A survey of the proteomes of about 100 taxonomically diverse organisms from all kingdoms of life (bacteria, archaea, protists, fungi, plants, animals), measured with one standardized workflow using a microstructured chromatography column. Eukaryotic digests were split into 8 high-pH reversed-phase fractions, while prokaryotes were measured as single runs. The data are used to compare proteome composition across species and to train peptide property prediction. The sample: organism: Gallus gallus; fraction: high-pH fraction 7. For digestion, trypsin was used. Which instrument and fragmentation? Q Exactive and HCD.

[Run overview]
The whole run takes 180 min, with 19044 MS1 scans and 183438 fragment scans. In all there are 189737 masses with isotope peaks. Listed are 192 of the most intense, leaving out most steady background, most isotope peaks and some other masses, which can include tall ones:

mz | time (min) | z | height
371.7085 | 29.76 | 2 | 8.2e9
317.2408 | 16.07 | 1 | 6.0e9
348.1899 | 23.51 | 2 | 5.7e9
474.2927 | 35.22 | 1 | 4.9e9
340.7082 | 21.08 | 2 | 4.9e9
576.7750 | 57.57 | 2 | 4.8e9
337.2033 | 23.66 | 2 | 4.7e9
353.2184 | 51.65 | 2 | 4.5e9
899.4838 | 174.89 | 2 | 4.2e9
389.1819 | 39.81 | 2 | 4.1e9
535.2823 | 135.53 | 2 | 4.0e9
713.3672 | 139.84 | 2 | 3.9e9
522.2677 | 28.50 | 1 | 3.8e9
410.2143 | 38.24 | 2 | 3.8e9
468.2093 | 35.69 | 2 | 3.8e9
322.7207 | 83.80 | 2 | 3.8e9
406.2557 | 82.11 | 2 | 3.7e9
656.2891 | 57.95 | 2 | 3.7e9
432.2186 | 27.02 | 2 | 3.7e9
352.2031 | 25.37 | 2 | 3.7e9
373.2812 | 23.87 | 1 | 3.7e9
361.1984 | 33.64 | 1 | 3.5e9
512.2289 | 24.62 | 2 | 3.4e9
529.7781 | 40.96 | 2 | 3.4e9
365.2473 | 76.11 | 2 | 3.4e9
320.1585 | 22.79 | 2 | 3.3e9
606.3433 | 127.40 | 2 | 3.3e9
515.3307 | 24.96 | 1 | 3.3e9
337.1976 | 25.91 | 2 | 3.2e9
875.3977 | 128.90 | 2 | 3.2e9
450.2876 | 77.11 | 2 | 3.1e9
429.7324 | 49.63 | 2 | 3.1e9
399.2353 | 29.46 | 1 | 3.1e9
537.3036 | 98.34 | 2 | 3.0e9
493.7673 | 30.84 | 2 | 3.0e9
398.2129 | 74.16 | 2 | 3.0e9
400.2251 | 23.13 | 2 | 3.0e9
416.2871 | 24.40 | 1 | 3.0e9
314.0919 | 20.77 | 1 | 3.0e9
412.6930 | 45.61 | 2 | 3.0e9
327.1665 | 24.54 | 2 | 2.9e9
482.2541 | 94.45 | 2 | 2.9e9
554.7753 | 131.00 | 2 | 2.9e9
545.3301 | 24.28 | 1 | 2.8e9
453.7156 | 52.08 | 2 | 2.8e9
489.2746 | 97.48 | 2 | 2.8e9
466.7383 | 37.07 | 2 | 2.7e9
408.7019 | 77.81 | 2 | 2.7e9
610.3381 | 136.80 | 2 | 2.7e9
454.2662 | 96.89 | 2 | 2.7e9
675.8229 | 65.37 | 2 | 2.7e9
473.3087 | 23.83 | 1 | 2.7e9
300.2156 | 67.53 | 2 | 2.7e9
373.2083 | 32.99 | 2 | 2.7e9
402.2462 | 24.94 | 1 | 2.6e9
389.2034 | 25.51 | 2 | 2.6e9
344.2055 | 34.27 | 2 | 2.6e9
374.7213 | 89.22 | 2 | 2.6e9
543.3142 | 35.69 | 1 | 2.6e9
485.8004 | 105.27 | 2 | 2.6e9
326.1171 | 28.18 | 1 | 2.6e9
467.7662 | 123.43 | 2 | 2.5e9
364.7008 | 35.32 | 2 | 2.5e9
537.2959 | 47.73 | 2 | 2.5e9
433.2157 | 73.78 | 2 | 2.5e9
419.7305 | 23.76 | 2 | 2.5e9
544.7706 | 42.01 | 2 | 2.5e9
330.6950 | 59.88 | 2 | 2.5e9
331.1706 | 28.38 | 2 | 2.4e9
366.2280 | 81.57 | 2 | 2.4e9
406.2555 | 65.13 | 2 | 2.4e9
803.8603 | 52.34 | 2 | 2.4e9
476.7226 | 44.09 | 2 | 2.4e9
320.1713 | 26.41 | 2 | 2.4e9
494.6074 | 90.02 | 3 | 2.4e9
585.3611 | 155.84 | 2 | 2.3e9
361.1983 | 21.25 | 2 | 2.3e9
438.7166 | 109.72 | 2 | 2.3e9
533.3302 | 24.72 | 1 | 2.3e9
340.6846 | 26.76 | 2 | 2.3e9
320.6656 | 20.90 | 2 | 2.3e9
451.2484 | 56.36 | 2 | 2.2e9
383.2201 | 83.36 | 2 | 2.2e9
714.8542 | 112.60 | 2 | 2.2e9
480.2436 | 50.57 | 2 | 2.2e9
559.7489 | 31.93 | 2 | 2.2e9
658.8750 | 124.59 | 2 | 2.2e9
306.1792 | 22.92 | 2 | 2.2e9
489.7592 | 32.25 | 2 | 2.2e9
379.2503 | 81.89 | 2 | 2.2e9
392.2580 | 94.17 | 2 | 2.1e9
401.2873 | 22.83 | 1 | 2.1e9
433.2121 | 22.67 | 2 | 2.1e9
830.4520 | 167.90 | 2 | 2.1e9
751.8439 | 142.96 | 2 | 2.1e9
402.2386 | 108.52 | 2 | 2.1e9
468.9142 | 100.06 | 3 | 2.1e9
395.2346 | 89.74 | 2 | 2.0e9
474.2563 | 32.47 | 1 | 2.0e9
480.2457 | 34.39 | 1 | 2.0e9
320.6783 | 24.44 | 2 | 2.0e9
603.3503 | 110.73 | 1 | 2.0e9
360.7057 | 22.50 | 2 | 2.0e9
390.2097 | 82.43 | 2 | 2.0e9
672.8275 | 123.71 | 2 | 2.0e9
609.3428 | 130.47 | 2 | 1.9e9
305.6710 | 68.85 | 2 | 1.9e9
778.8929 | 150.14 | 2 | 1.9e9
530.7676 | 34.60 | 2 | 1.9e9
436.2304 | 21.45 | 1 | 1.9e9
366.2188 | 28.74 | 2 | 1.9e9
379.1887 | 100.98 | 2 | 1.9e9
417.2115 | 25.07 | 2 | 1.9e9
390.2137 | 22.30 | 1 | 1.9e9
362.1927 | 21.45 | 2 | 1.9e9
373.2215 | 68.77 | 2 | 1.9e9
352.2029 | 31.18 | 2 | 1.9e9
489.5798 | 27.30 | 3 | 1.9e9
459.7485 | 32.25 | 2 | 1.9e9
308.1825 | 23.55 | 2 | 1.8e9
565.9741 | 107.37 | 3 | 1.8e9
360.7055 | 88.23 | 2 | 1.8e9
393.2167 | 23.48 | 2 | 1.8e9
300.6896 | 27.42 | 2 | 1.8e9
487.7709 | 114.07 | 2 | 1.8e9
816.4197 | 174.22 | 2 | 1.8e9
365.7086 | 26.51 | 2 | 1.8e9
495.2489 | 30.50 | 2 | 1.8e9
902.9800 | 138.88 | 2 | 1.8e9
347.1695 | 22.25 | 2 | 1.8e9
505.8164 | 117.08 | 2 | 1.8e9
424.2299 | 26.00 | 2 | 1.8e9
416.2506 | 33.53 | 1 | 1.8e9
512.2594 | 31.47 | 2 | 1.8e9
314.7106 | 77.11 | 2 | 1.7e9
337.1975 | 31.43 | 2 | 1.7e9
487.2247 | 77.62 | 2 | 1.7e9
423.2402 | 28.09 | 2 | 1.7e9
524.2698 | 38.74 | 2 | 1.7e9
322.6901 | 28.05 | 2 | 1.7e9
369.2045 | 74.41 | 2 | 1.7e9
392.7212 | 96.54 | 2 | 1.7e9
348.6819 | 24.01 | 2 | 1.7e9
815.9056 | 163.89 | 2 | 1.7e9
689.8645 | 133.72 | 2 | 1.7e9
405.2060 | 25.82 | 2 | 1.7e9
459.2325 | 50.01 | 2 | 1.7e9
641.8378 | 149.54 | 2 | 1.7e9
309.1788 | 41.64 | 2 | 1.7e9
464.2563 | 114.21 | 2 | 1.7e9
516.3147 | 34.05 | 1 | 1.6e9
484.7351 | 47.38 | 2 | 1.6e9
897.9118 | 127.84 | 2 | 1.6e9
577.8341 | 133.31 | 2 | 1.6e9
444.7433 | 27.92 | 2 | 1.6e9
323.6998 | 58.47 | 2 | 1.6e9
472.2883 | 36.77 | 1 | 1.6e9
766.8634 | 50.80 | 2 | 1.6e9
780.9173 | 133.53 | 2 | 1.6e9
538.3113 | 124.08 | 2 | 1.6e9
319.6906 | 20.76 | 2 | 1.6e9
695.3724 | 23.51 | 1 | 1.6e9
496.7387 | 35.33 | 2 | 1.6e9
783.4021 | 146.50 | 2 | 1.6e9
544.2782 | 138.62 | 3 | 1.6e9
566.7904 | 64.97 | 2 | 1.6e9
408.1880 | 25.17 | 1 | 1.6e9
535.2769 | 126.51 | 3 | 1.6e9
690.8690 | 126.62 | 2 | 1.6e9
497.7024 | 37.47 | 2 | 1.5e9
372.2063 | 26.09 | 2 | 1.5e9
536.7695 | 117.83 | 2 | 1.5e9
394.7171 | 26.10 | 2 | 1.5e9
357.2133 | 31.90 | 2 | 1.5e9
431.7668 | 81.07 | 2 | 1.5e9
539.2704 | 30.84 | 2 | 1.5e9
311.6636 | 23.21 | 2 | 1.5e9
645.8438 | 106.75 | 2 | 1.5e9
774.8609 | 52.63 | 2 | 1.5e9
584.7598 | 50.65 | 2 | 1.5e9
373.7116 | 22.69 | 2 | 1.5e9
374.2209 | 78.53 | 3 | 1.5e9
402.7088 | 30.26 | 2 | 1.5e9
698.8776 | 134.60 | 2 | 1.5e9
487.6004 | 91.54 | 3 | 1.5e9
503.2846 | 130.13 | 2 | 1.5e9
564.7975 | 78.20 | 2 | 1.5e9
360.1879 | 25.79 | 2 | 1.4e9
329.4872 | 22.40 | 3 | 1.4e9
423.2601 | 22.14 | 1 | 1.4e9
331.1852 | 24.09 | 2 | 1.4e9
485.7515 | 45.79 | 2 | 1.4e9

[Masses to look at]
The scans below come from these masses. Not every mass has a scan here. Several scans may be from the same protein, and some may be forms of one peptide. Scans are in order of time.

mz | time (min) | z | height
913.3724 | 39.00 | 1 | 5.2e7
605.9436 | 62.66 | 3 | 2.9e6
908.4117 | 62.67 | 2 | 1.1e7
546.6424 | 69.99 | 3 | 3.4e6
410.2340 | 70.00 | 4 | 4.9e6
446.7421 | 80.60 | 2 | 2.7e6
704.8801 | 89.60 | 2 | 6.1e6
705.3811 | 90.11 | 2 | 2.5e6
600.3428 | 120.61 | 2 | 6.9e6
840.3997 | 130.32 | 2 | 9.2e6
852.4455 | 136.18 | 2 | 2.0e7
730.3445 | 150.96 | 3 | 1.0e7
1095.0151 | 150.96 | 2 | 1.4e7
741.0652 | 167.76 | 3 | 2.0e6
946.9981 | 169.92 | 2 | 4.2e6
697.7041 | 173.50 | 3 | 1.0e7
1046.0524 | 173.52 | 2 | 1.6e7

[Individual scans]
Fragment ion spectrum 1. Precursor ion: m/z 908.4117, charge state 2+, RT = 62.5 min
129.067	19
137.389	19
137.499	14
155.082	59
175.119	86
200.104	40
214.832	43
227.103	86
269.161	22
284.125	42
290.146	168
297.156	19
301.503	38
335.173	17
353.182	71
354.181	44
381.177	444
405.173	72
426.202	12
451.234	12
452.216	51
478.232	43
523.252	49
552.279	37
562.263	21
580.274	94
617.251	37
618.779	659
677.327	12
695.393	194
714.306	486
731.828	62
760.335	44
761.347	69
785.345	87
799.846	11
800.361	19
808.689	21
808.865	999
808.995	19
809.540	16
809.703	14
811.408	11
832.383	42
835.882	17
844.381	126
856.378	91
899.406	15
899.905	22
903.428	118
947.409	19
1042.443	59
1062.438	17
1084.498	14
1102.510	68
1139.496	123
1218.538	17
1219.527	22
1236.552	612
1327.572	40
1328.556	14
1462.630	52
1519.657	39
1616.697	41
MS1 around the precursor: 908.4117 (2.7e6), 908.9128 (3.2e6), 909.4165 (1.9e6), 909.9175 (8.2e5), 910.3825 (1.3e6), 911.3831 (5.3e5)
Interpreted peaks:
y1 +R: 175.119
y2 +D: 290.146
y3 +D: 405.173
y5 +PD: 617.251
y6 +P: 714.306
y7 +A: 785.345
y8 +A: 856.378
y10 +GE: 1042.443
y11 +P: 1139.496
y12 +P: 1236.552
y12 2+: 618.779
y14 +PE: 1462.630
y14 2+: 731.828
y15 +G: 1519.657
y15 2+: 760.335
y16 2+ +P: 808.865
y17 2+ +A: 844.381
b2 +GA: 129.067
b3 +A: 200.104
b4 +P: 297.156
b5 +G: 354.181
b6 +P: 451.234
b7 +E: 580.274
b8 +P: 677.327
b13: 1102.510
y12-H2O: 1218.538
y12-NH3: 1219.527
y16-NH3 2+: 800.361
b7-H2O: 562.263
b13-H2O: 1084.498
a4: 269.161
a7: 552.279
p-H2O 2+: 899.406
p-NH3 2+: 899.905
int(PG): 155.082
int(PE): 227.103
int(GPE): 284.125
int(PGPE): 381.177
int(PPGEA): 452.216
int(PGPEP): 478.232
int(PPGEAA): 523.252
Peptide call: GAAPGPEPPGEAAPPDDDR
P(correct): 99%
Next best: none close

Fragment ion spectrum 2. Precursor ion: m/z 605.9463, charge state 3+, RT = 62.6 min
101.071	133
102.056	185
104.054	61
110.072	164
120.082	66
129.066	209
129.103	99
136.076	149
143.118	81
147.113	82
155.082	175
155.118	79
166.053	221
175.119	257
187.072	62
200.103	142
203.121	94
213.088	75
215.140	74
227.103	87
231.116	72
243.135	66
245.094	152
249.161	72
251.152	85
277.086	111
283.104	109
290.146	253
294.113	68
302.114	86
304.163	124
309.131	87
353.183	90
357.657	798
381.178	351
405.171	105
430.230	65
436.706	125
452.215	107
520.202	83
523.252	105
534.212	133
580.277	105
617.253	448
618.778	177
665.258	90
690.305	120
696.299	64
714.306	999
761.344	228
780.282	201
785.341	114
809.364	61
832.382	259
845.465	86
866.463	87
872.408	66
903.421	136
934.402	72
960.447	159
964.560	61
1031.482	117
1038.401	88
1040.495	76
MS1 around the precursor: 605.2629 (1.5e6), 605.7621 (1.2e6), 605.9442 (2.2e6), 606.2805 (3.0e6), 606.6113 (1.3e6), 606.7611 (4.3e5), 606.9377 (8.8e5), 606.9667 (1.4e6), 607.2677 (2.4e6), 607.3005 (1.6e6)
The same neutral mass as scan 1, at another charge and at about the same time. Recurring here: scan 1's b7, y1, y2, y3, y5, y6, y7 and y12 2+.
Interpreted peaks:
y1 +R: 175.119
y2 +D: 290.146
y3 +D: 405.171
y4 +D: 520.202
y5 +P: 617.253
y5 2+: 309.131
y6 +P: 714.306
y6 2+: 357.657
y7 +A: 785.341
y12 2+: 618.778
b2 +GA: 129.066
b3 +A: 200.103
b7: 580.277
b11: 960.447
b12 +A: 1031.482
y6-H2O: 696.299
a2: 101.071
int(PG): 155.082
int(GE): 187.072
int(PD): 213.088
int(PE): 227.103
int(PGPE): 381.178
int(PPGEA): 452.215
int(PPGEAA): 523.252
immonium E: 102.056
Peptide call: GAAPGPEPPGEAAPPDDDR
P(correct): 90%
Next best: none close

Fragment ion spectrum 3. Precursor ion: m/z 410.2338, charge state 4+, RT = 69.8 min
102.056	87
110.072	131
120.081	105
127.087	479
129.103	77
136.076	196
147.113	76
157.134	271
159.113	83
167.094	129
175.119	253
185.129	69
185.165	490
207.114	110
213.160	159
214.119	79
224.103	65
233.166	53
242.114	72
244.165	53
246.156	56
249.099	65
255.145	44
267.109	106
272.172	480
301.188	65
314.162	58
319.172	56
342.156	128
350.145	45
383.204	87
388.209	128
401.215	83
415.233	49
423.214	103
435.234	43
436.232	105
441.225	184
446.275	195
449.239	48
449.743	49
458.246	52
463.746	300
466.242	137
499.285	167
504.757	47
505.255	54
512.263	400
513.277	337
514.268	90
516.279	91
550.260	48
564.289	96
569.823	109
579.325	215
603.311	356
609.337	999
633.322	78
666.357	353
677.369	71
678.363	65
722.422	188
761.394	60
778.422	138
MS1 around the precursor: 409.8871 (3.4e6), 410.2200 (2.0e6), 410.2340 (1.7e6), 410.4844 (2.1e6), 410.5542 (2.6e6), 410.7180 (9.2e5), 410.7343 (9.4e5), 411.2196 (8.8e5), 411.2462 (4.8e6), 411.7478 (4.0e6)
Interpreted peaks:
y1 +R: 175.119
y2 +P: 272.172
y3 +E: 401.215
b3 +LFK[Carbamidomethyl]: 446.275
b7 2+: 435.234
b8 2+ +G: 463.746
b9 2+ +V: 513.277
b10 2+ +I: 569.823
y2-NH3: 255.145
y3-H2O: 383.204
a2: 233.166
immonium E: 102.056
immonium H: 110.072
immonium F: 120.081
Peptide call: LFK[Carbamidomethyl]GQTHGVIVEPR
P(correct): 30%
Next best: LFKGQTH[Carbamidomethyl]GVIVEPR, probability 25%; [Carbamidomethyl]-LFKGQTHGVIVEPR, probability 15%; something else, probability 30%

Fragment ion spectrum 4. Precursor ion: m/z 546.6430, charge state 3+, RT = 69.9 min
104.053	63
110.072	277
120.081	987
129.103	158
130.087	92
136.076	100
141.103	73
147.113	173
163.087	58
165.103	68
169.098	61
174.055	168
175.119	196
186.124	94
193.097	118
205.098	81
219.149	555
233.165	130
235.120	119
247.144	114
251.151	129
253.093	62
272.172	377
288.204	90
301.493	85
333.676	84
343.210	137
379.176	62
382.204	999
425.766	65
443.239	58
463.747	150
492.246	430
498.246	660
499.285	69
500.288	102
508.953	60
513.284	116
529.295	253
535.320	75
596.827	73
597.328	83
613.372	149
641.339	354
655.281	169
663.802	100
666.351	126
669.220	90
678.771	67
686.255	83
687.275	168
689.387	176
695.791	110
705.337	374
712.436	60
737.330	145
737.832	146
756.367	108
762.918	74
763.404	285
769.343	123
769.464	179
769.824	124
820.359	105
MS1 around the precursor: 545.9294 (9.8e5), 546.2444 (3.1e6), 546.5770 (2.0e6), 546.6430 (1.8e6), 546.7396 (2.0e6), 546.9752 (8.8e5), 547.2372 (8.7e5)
Interpreted peaks:
y1 +R: 175.119
y2 +P: 272.172
y4 +VE: 500.288
y5 +I: 613.372
y6 +V: 712.436
y7 +G: 769.464
y11 2+: 596.827
y12 2+ +K[Carbamidomethyl]: 689.387
y13 2+ +F: 762.918
b8 2+: 463.747
b9 2+ +V: 513.284
a2: 233.165
immonium H: 110.072
immonium F: 120.081
y11 2+ isotope: 597.328
Peptide call: LFK[Carbamidomethyl]GQTHGVIVEPR
P(correct): 55%
Next best: LFKGQTH[Carbamidomethyl]GVIVEPR, probability 20%; something else, probability 25%

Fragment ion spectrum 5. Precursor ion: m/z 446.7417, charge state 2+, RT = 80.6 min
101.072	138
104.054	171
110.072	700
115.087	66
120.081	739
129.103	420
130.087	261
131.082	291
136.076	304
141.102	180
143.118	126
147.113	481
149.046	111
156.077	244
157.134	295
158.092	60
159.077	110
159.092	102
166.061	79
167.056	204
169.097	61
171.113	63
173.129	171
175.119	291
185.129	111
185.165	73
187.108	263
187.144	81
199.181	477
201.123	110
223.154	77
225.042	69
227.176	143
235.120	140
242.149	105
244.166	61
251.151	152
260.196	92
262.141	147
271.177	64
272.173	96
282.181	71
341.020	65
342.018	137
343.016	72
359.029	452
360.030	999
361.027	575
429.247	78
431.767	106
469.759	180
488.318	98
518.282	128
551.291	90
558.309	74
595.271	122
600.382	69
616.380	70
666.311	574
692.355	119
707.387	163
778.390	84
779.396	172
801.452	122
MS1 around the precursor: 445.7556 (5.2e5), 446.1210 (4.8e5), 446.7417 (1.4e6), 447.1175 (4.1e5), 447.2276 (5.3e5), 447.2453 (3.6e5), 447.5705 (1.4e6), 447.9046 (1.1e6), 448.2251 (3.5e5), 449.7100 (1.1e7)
Interpreted peaks:
y1 +K: 147.113
y2 +D: 262.141
y5 +GFE: 595.271
y6 +A: 666.311
y7 +L: 779.396
b2 +LL: 227.176
y1-H2O: 129.103
y1-NH3: 130.087
a2: 199.181
int(LAG): 242.149
immonium F: 120.081
Peptide call: LLAGFEDK
P(correct): 98%
Next best: none close

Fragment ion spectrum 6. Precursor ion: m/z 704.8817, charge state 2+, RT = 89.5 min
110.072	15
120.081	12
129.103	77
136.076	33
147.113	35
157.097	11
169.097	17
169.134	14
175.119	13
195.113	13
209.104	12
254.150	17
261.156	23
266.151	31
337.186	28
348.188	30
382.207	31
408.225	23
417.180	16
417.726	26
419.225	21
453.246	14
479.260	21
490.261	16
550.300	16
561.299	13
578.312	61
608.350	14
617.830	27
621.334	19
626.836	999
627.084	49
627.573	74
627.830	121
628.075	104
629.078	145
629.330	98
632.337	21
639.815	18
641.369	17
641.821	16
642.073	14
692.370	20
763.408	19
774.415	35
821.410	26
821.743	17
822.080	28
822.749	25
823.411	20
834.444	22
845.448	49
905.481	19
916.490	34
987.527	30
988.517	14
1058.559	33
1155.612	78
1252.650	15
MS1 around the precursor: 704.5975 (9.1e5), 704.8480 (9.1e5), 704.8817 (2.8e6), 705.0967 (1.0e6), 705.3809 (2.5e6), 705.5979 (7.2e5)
Interpreted peaks:
y1 +K: 147.113
y2 +N: 261.156
y3 +S: 348.188
y4 +A: 419.225
y5 +A: 490.261
y6 +A: 561.299
y7 +A: 632.337
y9 +AA: 774.415
y10 +A: 845.448
y11 +A: 916.490
y12 +A: 987.527
y13 +A: 1058.559
y14 +P: 1155.612
y14 2+: 578.312
y15 2+ +P: 626.836
b2 +GV: 157.097
b3 +P: 254.150
y15-H2O 2+: 617.830
a2: 129.103
int(PA): 169.097
int(PP): 195.113
int(PPA): 266.151
int(PPAA): 337.186
int(PAAAA): 382.207
int(PPAAA): 408.225
int(PAAAAA): 453.246
int(PPAAAA): 479.260
Peptide call: GVPPAAAAAAAAAASNK
P(correct): 99%
Next best: none close

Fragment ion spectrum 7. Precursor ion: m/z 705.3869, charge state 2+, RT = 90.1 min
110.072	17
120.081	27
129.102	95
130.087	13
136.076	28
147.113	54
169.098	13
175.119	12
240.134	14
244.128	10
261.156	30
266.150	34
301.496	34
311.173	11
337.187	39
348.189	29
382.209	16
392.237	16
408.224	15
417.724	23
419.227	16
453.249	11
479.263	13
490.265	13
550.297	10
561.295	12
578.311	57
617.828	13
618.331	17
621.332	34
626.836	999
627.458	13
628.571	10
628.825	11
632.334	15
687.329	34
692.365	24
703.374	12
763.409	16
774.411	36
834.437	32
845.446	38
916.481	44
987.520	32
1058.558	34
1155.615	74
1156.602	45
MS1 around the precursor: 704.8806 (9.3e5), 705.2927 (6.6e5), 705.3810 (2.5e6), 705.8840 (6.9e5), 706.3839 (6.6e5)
Interpreted peaks:
y1 +K: 147.113
y2 +N: 261.156
y3 +S: 348.189
y4 +A: 419.227
y5 +A: 490.265
y6 +A: 561.295
y7 +A: 632.334
y8 +A: 703.374
y9 +A: 774.411
y10 +A: 845.446
y11 +A: 916.481
y12 +A: 987.520
y13 +A: 1058.558
y14 +P: 1155.615
y14 2+: 578.311
y15 2+ +P: 626.836
y1-NH3: 130.087
y2-NH3: 244.128
y15-H2O 2+: 617.828
y15-NH3 2+: 618.331
a2: 129.102
int(PA): 169.098
int(PAA): 240.134
int(PPA): 266.150
int(PAAA): 311.173
int(PPAA): 337.187
int(PAAAA): 382.209
int(PPAAA): 408.224
int(PAAAAA): 453.249
int(PPAAAA): 479.263
Peptide call: GVPPAAAAAAAAAASNK at M+1
P(correct): 90%
Next best: none close

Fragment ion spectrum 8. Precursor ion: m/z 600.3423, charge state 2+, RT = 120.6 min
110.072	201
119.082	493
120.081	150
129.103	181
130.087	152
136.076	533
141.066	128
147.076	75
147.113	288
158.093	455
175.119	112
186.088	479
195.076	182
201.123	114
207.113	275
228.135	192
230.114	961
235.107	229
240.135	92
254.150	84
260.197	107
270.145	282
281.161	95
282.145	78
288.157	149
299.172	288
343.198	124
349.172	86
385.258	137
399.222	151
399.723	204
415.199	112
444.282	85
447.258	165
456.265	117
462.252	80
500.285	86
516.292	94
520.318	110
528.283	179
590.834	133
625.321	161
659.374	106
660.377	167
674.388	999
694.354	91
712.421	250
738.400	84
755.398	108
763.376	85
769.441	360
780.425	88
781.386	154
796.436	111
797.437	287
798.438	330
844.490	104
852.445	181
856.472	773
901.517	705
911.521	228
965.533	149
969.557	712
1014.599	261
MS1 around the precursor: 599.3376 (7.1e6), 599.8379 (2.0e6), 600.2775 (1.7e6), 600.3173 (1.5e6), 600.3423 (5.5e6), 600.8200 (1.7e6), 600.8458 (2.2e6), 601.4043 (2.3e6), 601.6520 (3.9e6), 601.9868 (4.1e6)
Interpreted peaks:
y1 +K: 147.113
y2 +I: 260.197
y4 +PY: 520.318
y6 +PG: 674.388
y8 +GL: 844.490
y9 +G: 901.517
y10 +L: 1014.599
b2 +NA: 186.088
b3 +L: 299.172
y1-H2O: 129.103
y1-NH3: 130.087
b3-H2O: 281.161
b3-NH3: 282.145
a2: 158.093
int(LGG): 228.135
int(PGPY): 415.199
int(PGPYI): 528.283
immonium Y: 136.076
Peptide call: NALGGLPGPYIK
P(correct): 99%
Next best: none close

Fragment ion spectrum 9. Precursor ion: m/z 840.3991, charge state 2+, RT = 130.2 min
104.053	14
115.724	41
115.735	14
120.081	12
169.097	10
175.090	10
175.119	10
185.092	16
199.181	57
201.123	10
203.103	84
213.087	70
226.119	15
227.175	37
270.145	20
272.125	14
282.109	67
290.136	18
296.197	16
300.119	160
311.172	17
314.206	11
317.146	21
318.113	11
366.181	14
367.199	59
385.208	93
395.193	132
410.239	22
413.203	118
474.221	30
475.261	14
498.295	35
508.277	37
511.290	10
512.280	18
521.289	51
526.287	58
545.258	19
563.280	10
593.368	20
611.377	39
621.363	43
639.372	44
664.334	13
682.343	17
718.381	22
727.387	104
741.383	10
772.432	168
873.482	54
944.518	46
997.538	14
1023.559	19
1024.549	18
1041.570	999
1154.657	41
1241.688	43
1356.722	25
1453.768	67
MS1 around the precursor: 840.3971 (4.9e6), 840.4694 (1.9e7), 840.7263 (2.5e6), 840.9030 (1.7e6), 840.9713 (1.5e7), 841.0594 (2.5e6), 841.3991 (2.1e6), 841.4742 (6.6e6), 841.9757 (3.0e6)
Interpreted peaks:
y2 +PS: 203.103
y3 +S: 290.136
y5 +PS: 474.221
y6 +A: 545.258
b3 +AFF: 366.181
y2-H2O: 185.092
y3-H2O: 272.125
immonium F: 120.081
Peptide call: AFFLQSNPTEAPSSPS
P(correct): 80%
Next best: something else, probability 20%

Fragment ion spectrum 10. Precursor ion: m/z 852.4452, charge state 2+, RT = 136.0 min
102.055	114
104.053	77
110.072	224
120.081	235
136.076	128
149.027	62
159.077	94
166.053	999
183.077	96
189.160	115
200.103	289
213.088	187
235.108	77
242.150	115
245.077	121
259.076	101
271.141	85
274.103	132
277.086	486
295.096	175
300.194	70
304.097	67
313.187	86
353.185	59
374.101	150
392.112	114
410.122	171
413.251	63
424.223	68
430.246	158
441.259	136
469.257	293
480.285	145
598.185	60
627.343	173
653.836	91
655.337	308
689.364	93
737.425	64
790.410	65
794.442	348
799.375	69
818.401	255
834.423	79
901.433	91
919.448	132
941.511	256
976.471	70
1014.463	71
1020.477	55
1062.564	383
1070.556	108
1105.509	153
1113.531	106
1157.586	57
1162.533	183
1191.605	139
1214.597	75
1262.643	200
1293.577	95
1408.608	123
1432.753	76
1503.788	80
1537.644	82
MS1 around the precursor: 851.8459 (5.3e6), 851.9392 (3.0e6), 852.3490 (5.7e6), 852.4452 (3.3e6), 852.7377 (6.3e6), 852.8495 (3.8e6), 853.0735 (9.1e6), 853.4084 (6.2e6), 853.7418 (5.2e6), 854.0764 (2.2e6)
Interpreted peaks:
y3 +PWK: 430.246
y6 +TGT: 689.364
y9 +PLY: 1062.564
y10 +E: 1191.605
y11 +A: 1262.643
y13 +GL: 1432.753
y14 +A: 1503.788
b2 +AQ: 200.103
b3 +A: 271.141
b2-NH3: 183.077
b5-NH3: 424.223
immonium E: 102.055
immonium Y: 136.076
Peptide call: AQAGLAEPLYTGTPWK at M+1
P(correct): 90%
Next best: none close

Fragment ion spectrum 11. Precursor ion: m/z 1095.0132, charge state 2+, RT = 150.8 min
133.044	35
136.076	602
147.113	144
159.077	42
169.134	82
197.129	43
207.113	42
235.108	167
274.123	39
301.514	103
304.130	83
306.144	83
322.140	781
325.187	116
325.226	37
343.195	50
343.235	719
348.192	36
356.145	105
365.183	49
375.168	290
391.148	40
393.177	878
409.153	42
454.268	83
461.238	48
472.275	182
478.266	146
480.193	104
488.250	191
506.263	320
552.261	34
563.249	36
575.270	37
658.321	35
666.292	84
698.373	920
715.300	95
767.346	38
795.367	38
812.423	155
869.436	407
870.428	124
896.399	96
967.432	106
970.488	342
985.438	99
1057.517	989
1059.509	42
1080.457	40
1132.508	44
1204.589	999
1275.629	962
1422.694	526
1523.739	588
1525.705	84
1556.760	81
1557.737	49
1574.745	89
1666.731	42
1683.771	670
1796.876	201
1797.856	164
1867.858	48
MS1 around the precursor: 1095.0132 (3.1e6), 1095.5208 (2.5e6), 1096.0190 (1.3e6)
Interpreted peaks:
y1 +K: 147.113
y3 +PV: 343.235
y4 +E: 472.275
y6 +PE: 698.373
y7 +N: 812.423
y8 +G: 869.436
y9 +T: 970.488
y10 +S: 1057.517
y11 +F: 1204.589
y12 +A: 1275.629
y13 +F: 1422.694
y14 +T: 1523.739
y15 +C[Carbamidomethyl]: 1683.771
y16 +L: 1796.876
b2 +SA: 159.077
b3 +Y: 322.140
b4 +A: 393.177
b5 +L: 506.263
b6 +C[Carbamidomethyl]: 666.292
b7 +T: 767.346
b9 +FA: 985.438
b10 +F: 1132.508
y3-H2O: 325.226
y4-H2O: 454.268
y15-NH3: 1666.731
b3-H2O: 304.130
b4-H2O: 375.168
b5-H2O: 488.250
b8-H2O: 896.399
b9-H2O: 967.432
a4: 365.183
a5: 478.266
int(PV-CO): 169.134
int(PV): 197.129
int(AY-CO): 207.113
int(AY): 235.108
int(LC[Carbamidomethyl]): 274.123
int(AYA): 306.144
int(YAL): 348.192
int(PEE): 356.145
int(C[Carbamidomethyl]TF): 409.153
int(C[Carbamidomethyl]TFA): 480.193
immonium C(cam): 133.044
immonium Y: 136.076
Peptide call: SAYALC[Carbamidomethyl]TFAFSTGNPEEPVK
P(correct): 99%
Next best: none close

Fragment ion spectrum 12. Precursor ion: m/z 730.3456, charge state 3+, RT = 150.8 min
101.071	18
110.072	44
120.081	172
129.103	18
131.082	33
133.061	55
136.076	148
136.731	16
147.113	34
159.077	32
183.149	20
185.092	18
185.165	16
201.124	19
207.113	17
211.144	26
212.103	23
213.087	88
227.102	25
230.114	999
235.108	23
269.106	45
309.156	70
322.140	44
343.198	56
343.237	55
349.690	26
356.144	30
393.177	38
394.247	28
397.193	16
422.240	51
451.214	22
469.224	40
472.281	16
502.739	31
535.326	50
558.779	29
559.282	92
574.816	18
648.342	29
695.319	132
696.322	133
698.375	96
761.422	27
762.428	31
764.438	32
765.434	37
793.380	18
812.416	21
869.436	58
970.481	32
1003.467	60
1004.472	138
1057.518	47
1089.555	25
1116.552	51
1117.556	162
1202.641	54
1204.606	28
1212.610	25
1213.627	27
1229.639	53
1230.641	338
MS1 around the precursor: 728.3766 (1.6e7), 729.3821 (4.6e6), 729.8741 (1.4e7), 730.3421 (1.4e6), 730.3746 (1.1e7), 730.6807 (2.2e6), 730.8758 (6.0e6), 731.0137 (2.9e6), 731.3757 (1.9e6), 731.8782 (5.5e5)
Same neutral mass as scan 11, in a different charge state and at about the same time. The peaks in common include scan 11's y1, y3, y4, y6, y7, y8, y9 and y10.
Interpreted peaks:
y1 +K: 147.113
y3 +PV: 343.237
y4 +E: 472.281
y6 +PE: 698.375
y6 2+: 349.690
y7 +N: 812.416
y8 +G: 869.436
y9 +T: 970.481
y10 +S: 1057.518
b2 +SA: 159.077
b3 +Y: 322.140
b4 +A: 393.177
y1-H2O: 129.103
a2: 131.082
int(PEE): 356.144
immonium F: 120.081
immonium Y: 136.076
Peptide call: SAYALC[Carbamidomethyl]TFAFSTGNPEEPVK
P(correct): 99%
Next best: none close

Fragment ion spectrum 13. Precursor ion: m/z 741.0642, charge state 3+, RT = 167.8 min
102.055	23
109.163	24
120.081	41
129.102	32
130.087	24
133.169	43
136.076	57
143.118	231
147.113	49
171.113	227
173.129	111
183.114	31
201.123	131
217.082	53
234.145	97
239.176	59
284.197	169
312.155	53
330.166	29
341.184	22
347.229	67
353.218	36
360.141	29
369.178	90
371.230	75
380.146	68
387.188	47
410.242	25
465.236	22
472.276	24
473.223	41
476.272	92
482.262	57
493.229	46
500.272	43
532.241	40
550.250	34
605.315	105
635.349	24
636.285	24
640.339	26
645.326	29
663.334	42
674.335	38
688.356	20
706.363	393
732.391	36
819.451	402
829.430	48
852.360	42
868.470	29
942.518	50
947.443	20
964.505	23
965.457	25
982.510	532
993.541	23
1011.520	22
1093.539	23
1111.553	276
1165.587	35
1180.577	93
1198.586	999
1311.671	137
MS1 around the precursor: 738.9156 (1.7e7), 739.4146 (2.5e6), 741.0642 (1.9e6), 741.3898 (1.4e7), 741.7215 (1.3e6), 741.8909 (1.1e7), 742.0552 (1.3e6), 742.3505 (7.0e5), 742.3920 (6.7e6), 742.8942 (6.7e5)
Interpreted peaks:
y7 2+: 410.242
y9 +SS: 993.541
y11 +GD: 1165.587
b3 +KLE: 371.230
b4 +E: 500.272
b7 +VTQ[Deamidated]: 829.430
b8 +I: 942.518
b3-H2O: 353.218
b4-H2O: 482.262
a4: 472.276
immonium E: 102.055
immonium Y: 136.076
Peptide call: KLEEVTQ[Deamidated]ILGDSSPYTLVAR at M+1
P(correct): 30%
Next best: something else, probability 70%

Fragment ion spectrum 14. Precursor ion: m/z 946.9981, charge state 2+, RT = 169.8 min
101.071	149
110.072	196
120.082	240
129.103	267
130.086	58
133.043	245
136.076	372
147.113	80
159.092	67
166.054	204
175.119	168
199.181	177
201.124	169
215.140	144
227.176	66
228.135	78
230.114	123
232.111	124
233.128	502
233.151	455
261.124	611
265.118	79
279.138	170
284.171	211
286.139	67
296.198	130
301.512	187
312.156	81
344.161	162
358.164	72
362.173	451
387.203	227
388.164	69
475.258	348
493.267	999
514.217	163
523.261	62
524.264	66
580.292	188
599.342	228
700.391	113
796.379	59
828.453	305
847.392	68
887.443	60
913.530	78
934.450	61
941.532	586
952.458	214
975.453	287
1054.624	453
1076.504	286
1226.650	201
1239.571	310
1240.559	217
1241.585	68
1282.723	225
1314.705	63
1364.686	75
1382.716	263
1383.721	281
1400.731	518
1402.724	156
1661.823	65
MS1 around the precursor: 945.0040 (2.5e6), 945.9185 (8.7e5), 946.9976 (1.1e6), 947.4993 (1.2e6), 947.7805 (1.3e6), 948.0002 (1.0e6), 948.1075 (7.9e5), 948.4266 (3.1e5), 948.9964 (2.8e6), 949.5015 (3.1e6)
Interpreted peaks:
y2 +TL: 233.151
y4 +PY: 493.267
y5 +S: 580.292
y9: 952.458
b5: 599.342
b6 +T: 700.391
b7 +Q: 828.453
b8 +I: 941.532
b9 +L: 1054.624
b13: 1400.731
y2-H2O: 215.140
y4-H2O: 475.258
y9-H2O: 934.450
b13-H2O: 1382.716
b13-NH3: 1383.721
int(IL-CO): 199.181
int(VT): 201.124
int(IL): 227.176
int(TQ): 230.114
int(PY-CO): 233.128
int(PY): 261.124
int(YT): 265.118
int(LGD): 286.139
int(PYT-H2O): 344.161
int(EEV): 358.164
int(PYT): 362.173
immonium Q: 101.071
immonium Y: 136.076
Peptide call: KLEEVTQILGDSSPYTL
P(correct): 99%
Next best: none close

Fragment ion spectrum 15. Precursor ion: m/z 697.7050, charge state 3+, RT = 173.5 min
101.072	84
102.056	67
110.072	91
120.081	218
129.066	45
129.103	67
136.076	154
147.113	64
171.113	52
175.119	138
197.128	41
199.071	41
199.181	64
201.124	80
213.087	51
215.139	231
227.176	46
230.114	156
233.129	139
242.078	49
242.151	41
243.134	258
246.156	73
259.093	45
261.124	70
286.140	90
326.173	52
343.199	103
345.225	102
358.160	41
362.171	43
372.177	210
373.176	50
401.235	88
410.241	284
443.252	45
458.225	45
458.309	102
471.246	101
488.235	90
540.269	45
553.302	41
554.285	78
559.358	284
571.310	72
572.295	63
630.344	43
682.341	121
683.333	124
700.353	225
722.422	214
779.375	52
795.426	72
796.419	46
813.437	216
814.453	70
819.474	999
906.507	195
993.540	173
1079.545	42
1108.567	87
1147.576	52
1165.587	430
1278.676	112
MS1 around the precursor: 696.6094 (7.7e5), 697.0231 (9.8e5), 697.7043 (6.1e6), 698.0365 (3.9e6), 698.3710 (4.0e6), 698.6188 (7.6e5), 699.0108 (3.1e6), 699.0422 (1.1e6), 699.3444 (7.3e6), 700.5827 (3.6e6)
Interpreted peaks:
y1 +R: 175.119
y2 +A: 246.156
y3 +V: 345.225
y4 +L: 458.309
y5 +T: 559.358
y6 +Y: 722.422
y7 +P: 819.474
y7 2+: 410.241
y8 +S: 906.507
y9 +S: 993.540
y10 +D: 1108.567
y11 +G: 1165.587
y12 +L: 1278.676
b2 +LE: 243.134
b3 +E: 372.177
b4 +V: 471.246
b5 +T: 572.295
b6 +Q: 700.353
b7 +I: 813.437
y7-H2O 2+: 401.235
y11-H2O: 1147.576
b5-H2O: 554.285
b6-H2O: 682.341
b7-H2O: 795.426
a2: 215.139
a4: 443.252
int(LG): 171.113
int(IL-CO): 199.181
int(VT): 201.124
int(IL): 227.176
int(TQ): 230.114
int(PY-CO): 233.129
int(QI): 242.151
int(EE): 259.093
int(PY): 261.124
int(LGD): 286.140
int(TQI): 343.199
int(EEV): 358.160
int(PYT): 362.171
int(EVTQ): 458.225
immonium Q: 101.072
immonium E: 102.056
immonium Y: 136.076
Peptide call: LEEVTQILGDSSPYTLVAR
P(correct): 99%
Next best: none close

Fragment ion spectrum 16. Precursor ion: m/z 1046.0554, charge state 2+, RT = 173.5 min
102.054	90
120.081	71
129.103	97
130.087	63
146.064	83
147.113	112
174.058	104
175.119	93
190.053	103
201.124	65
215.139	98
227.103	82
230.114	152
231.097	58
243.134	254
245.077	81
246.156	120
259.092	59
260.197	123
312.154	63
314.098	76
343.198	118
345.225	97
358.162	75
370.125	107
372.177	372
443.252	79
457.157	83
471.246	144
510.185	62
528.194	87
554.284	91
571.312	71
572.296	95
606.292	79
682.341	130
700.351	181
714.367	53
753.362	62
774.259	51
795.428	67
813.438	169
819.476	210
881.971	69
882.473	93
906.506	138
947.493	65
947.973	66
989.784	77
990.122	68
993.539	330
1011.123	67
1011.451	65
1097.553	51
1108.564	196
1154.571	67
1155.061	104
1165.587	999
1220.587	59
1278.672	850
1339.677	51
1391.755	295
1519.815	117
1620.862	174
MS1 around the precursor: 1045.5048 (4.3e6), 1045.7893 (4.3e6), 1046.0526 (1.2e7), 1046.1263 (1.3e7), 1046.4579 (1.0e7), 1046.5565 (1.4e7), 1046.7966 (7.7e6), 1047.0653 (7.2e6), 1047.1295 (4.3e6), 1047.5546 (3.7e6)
Same neutral mass as scan 15, at another charge and at about the same time. The peaks in common include scan 15's y2, y3, y7, y8, y9, y10, y11 and y12.
Interpreted peaks:
y1 +R: 175.119
y2 +A: 246.156
y3 +V: 345.225
y7: 819.476
y8 +S: 906.506
y9 +S: 993.539
y10 +D: 1108.564
y11 +G: 1165.587
y12 +L: 1278.672
y13 +I: 1391.755
y14 +Q: 1519.815
y15 +T: 1620.862
b2 +LE: 243.134
b3 +E: 372.177
b4 +V: 471.246
b5 +T: 572.296
b6 +Q: 700.351
b7 +I: 813.438
b5-H2O: 554.284
b6-H2O: 682.341
b7-H2O: 795.428
a2: 215.139
a4: 443.252
int(VT): 201.124
int(TQ): 230.114
int(EE-CO): 231.097
int(EE): 259.092
int(TQI): 343.198
int(EEV): 358.162
immonium E: 102.054
Peptide call: LEEVTQILGDSSPYTLVAR
P(correct): 99%
Next best: none close

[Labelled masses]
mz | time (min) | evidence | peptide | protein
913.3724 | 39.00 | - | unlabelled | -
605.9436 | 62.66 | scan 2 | GAAPGPEPPGEAAPPDDDR | EGLN1
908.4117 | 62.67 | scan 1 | GAAPGPEPPGEAAPPDDDR | EGLN1
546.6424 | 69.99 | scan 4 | LFK[Carbamidomethyl]GQTHGVIVEPR (uncertain) | ITPA, if the peptide is right
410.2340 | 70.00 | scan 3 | LFK[Carbamidomethyl]GQTHGVIVEPR (only a guess) | ITPA, if the peptide is right
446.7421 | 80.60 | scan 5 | LLAGFEDK | ITPA
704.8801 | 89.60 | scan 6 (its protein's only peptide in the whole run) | GVPPAAAAAAAAAASNK | PAPD5 (rests on one peptide)
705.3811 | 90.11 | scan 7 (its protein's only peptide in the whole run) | GVPPAAAAAAAAAASNK at M+1 | PAPD5 (rests on one peptide)
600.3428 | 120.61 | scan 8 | NALGGLPGPYIK | ITPA
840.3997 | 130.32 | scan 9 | AFFLQSNPTEAPSSPS (uncertain) | ITPA, if the peptide is right
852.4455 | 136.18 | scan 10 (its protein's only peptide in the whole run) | AQAGLAEPLYTGTPWK at M+1 | PAPD5 (rests on one peptide)
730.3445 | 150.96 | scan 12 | SAYALC[Carbamidomethyl]TFAFSTGNPEEPVK | ITPA
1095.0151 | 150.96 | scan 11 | SAYALC[Carbamidomethyl]TFAFSTGNPEEPVK | ITPA
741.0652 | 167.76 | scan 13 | KLEEVTQ[Deamidated]ILGDSSPYTLVAR at M+1 (only a guess) | ITPA, if the peptide is right
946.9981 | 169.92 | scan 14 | KLEEVTQILGDSSPYTL | ITPA
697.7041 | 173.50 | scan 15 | LEEVTQILGDSSPYTLVAR | ITPA
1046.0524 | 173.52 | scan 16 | LEEVTQILGDSSPYTLVAR | ITPA

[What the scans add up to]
- Scans 5, 8, 11, 12, 14, 15 and 16: 5 peptides of Inosine triphosphate pyrophosphatase (ITPA, F1NLH9). These scans cover residues 18-37, 77-88 and 102-129 of its 201 residues. Scans 3, 4, 9 and 13 may belong here too.
- Scans 6, 7 and 10: 2 peptides of Terminal nucleotidyltransferase 4B (PAPD5, A0A1D5PH78). These scans cover residues 105-121 and 158-173 of its 684 residues.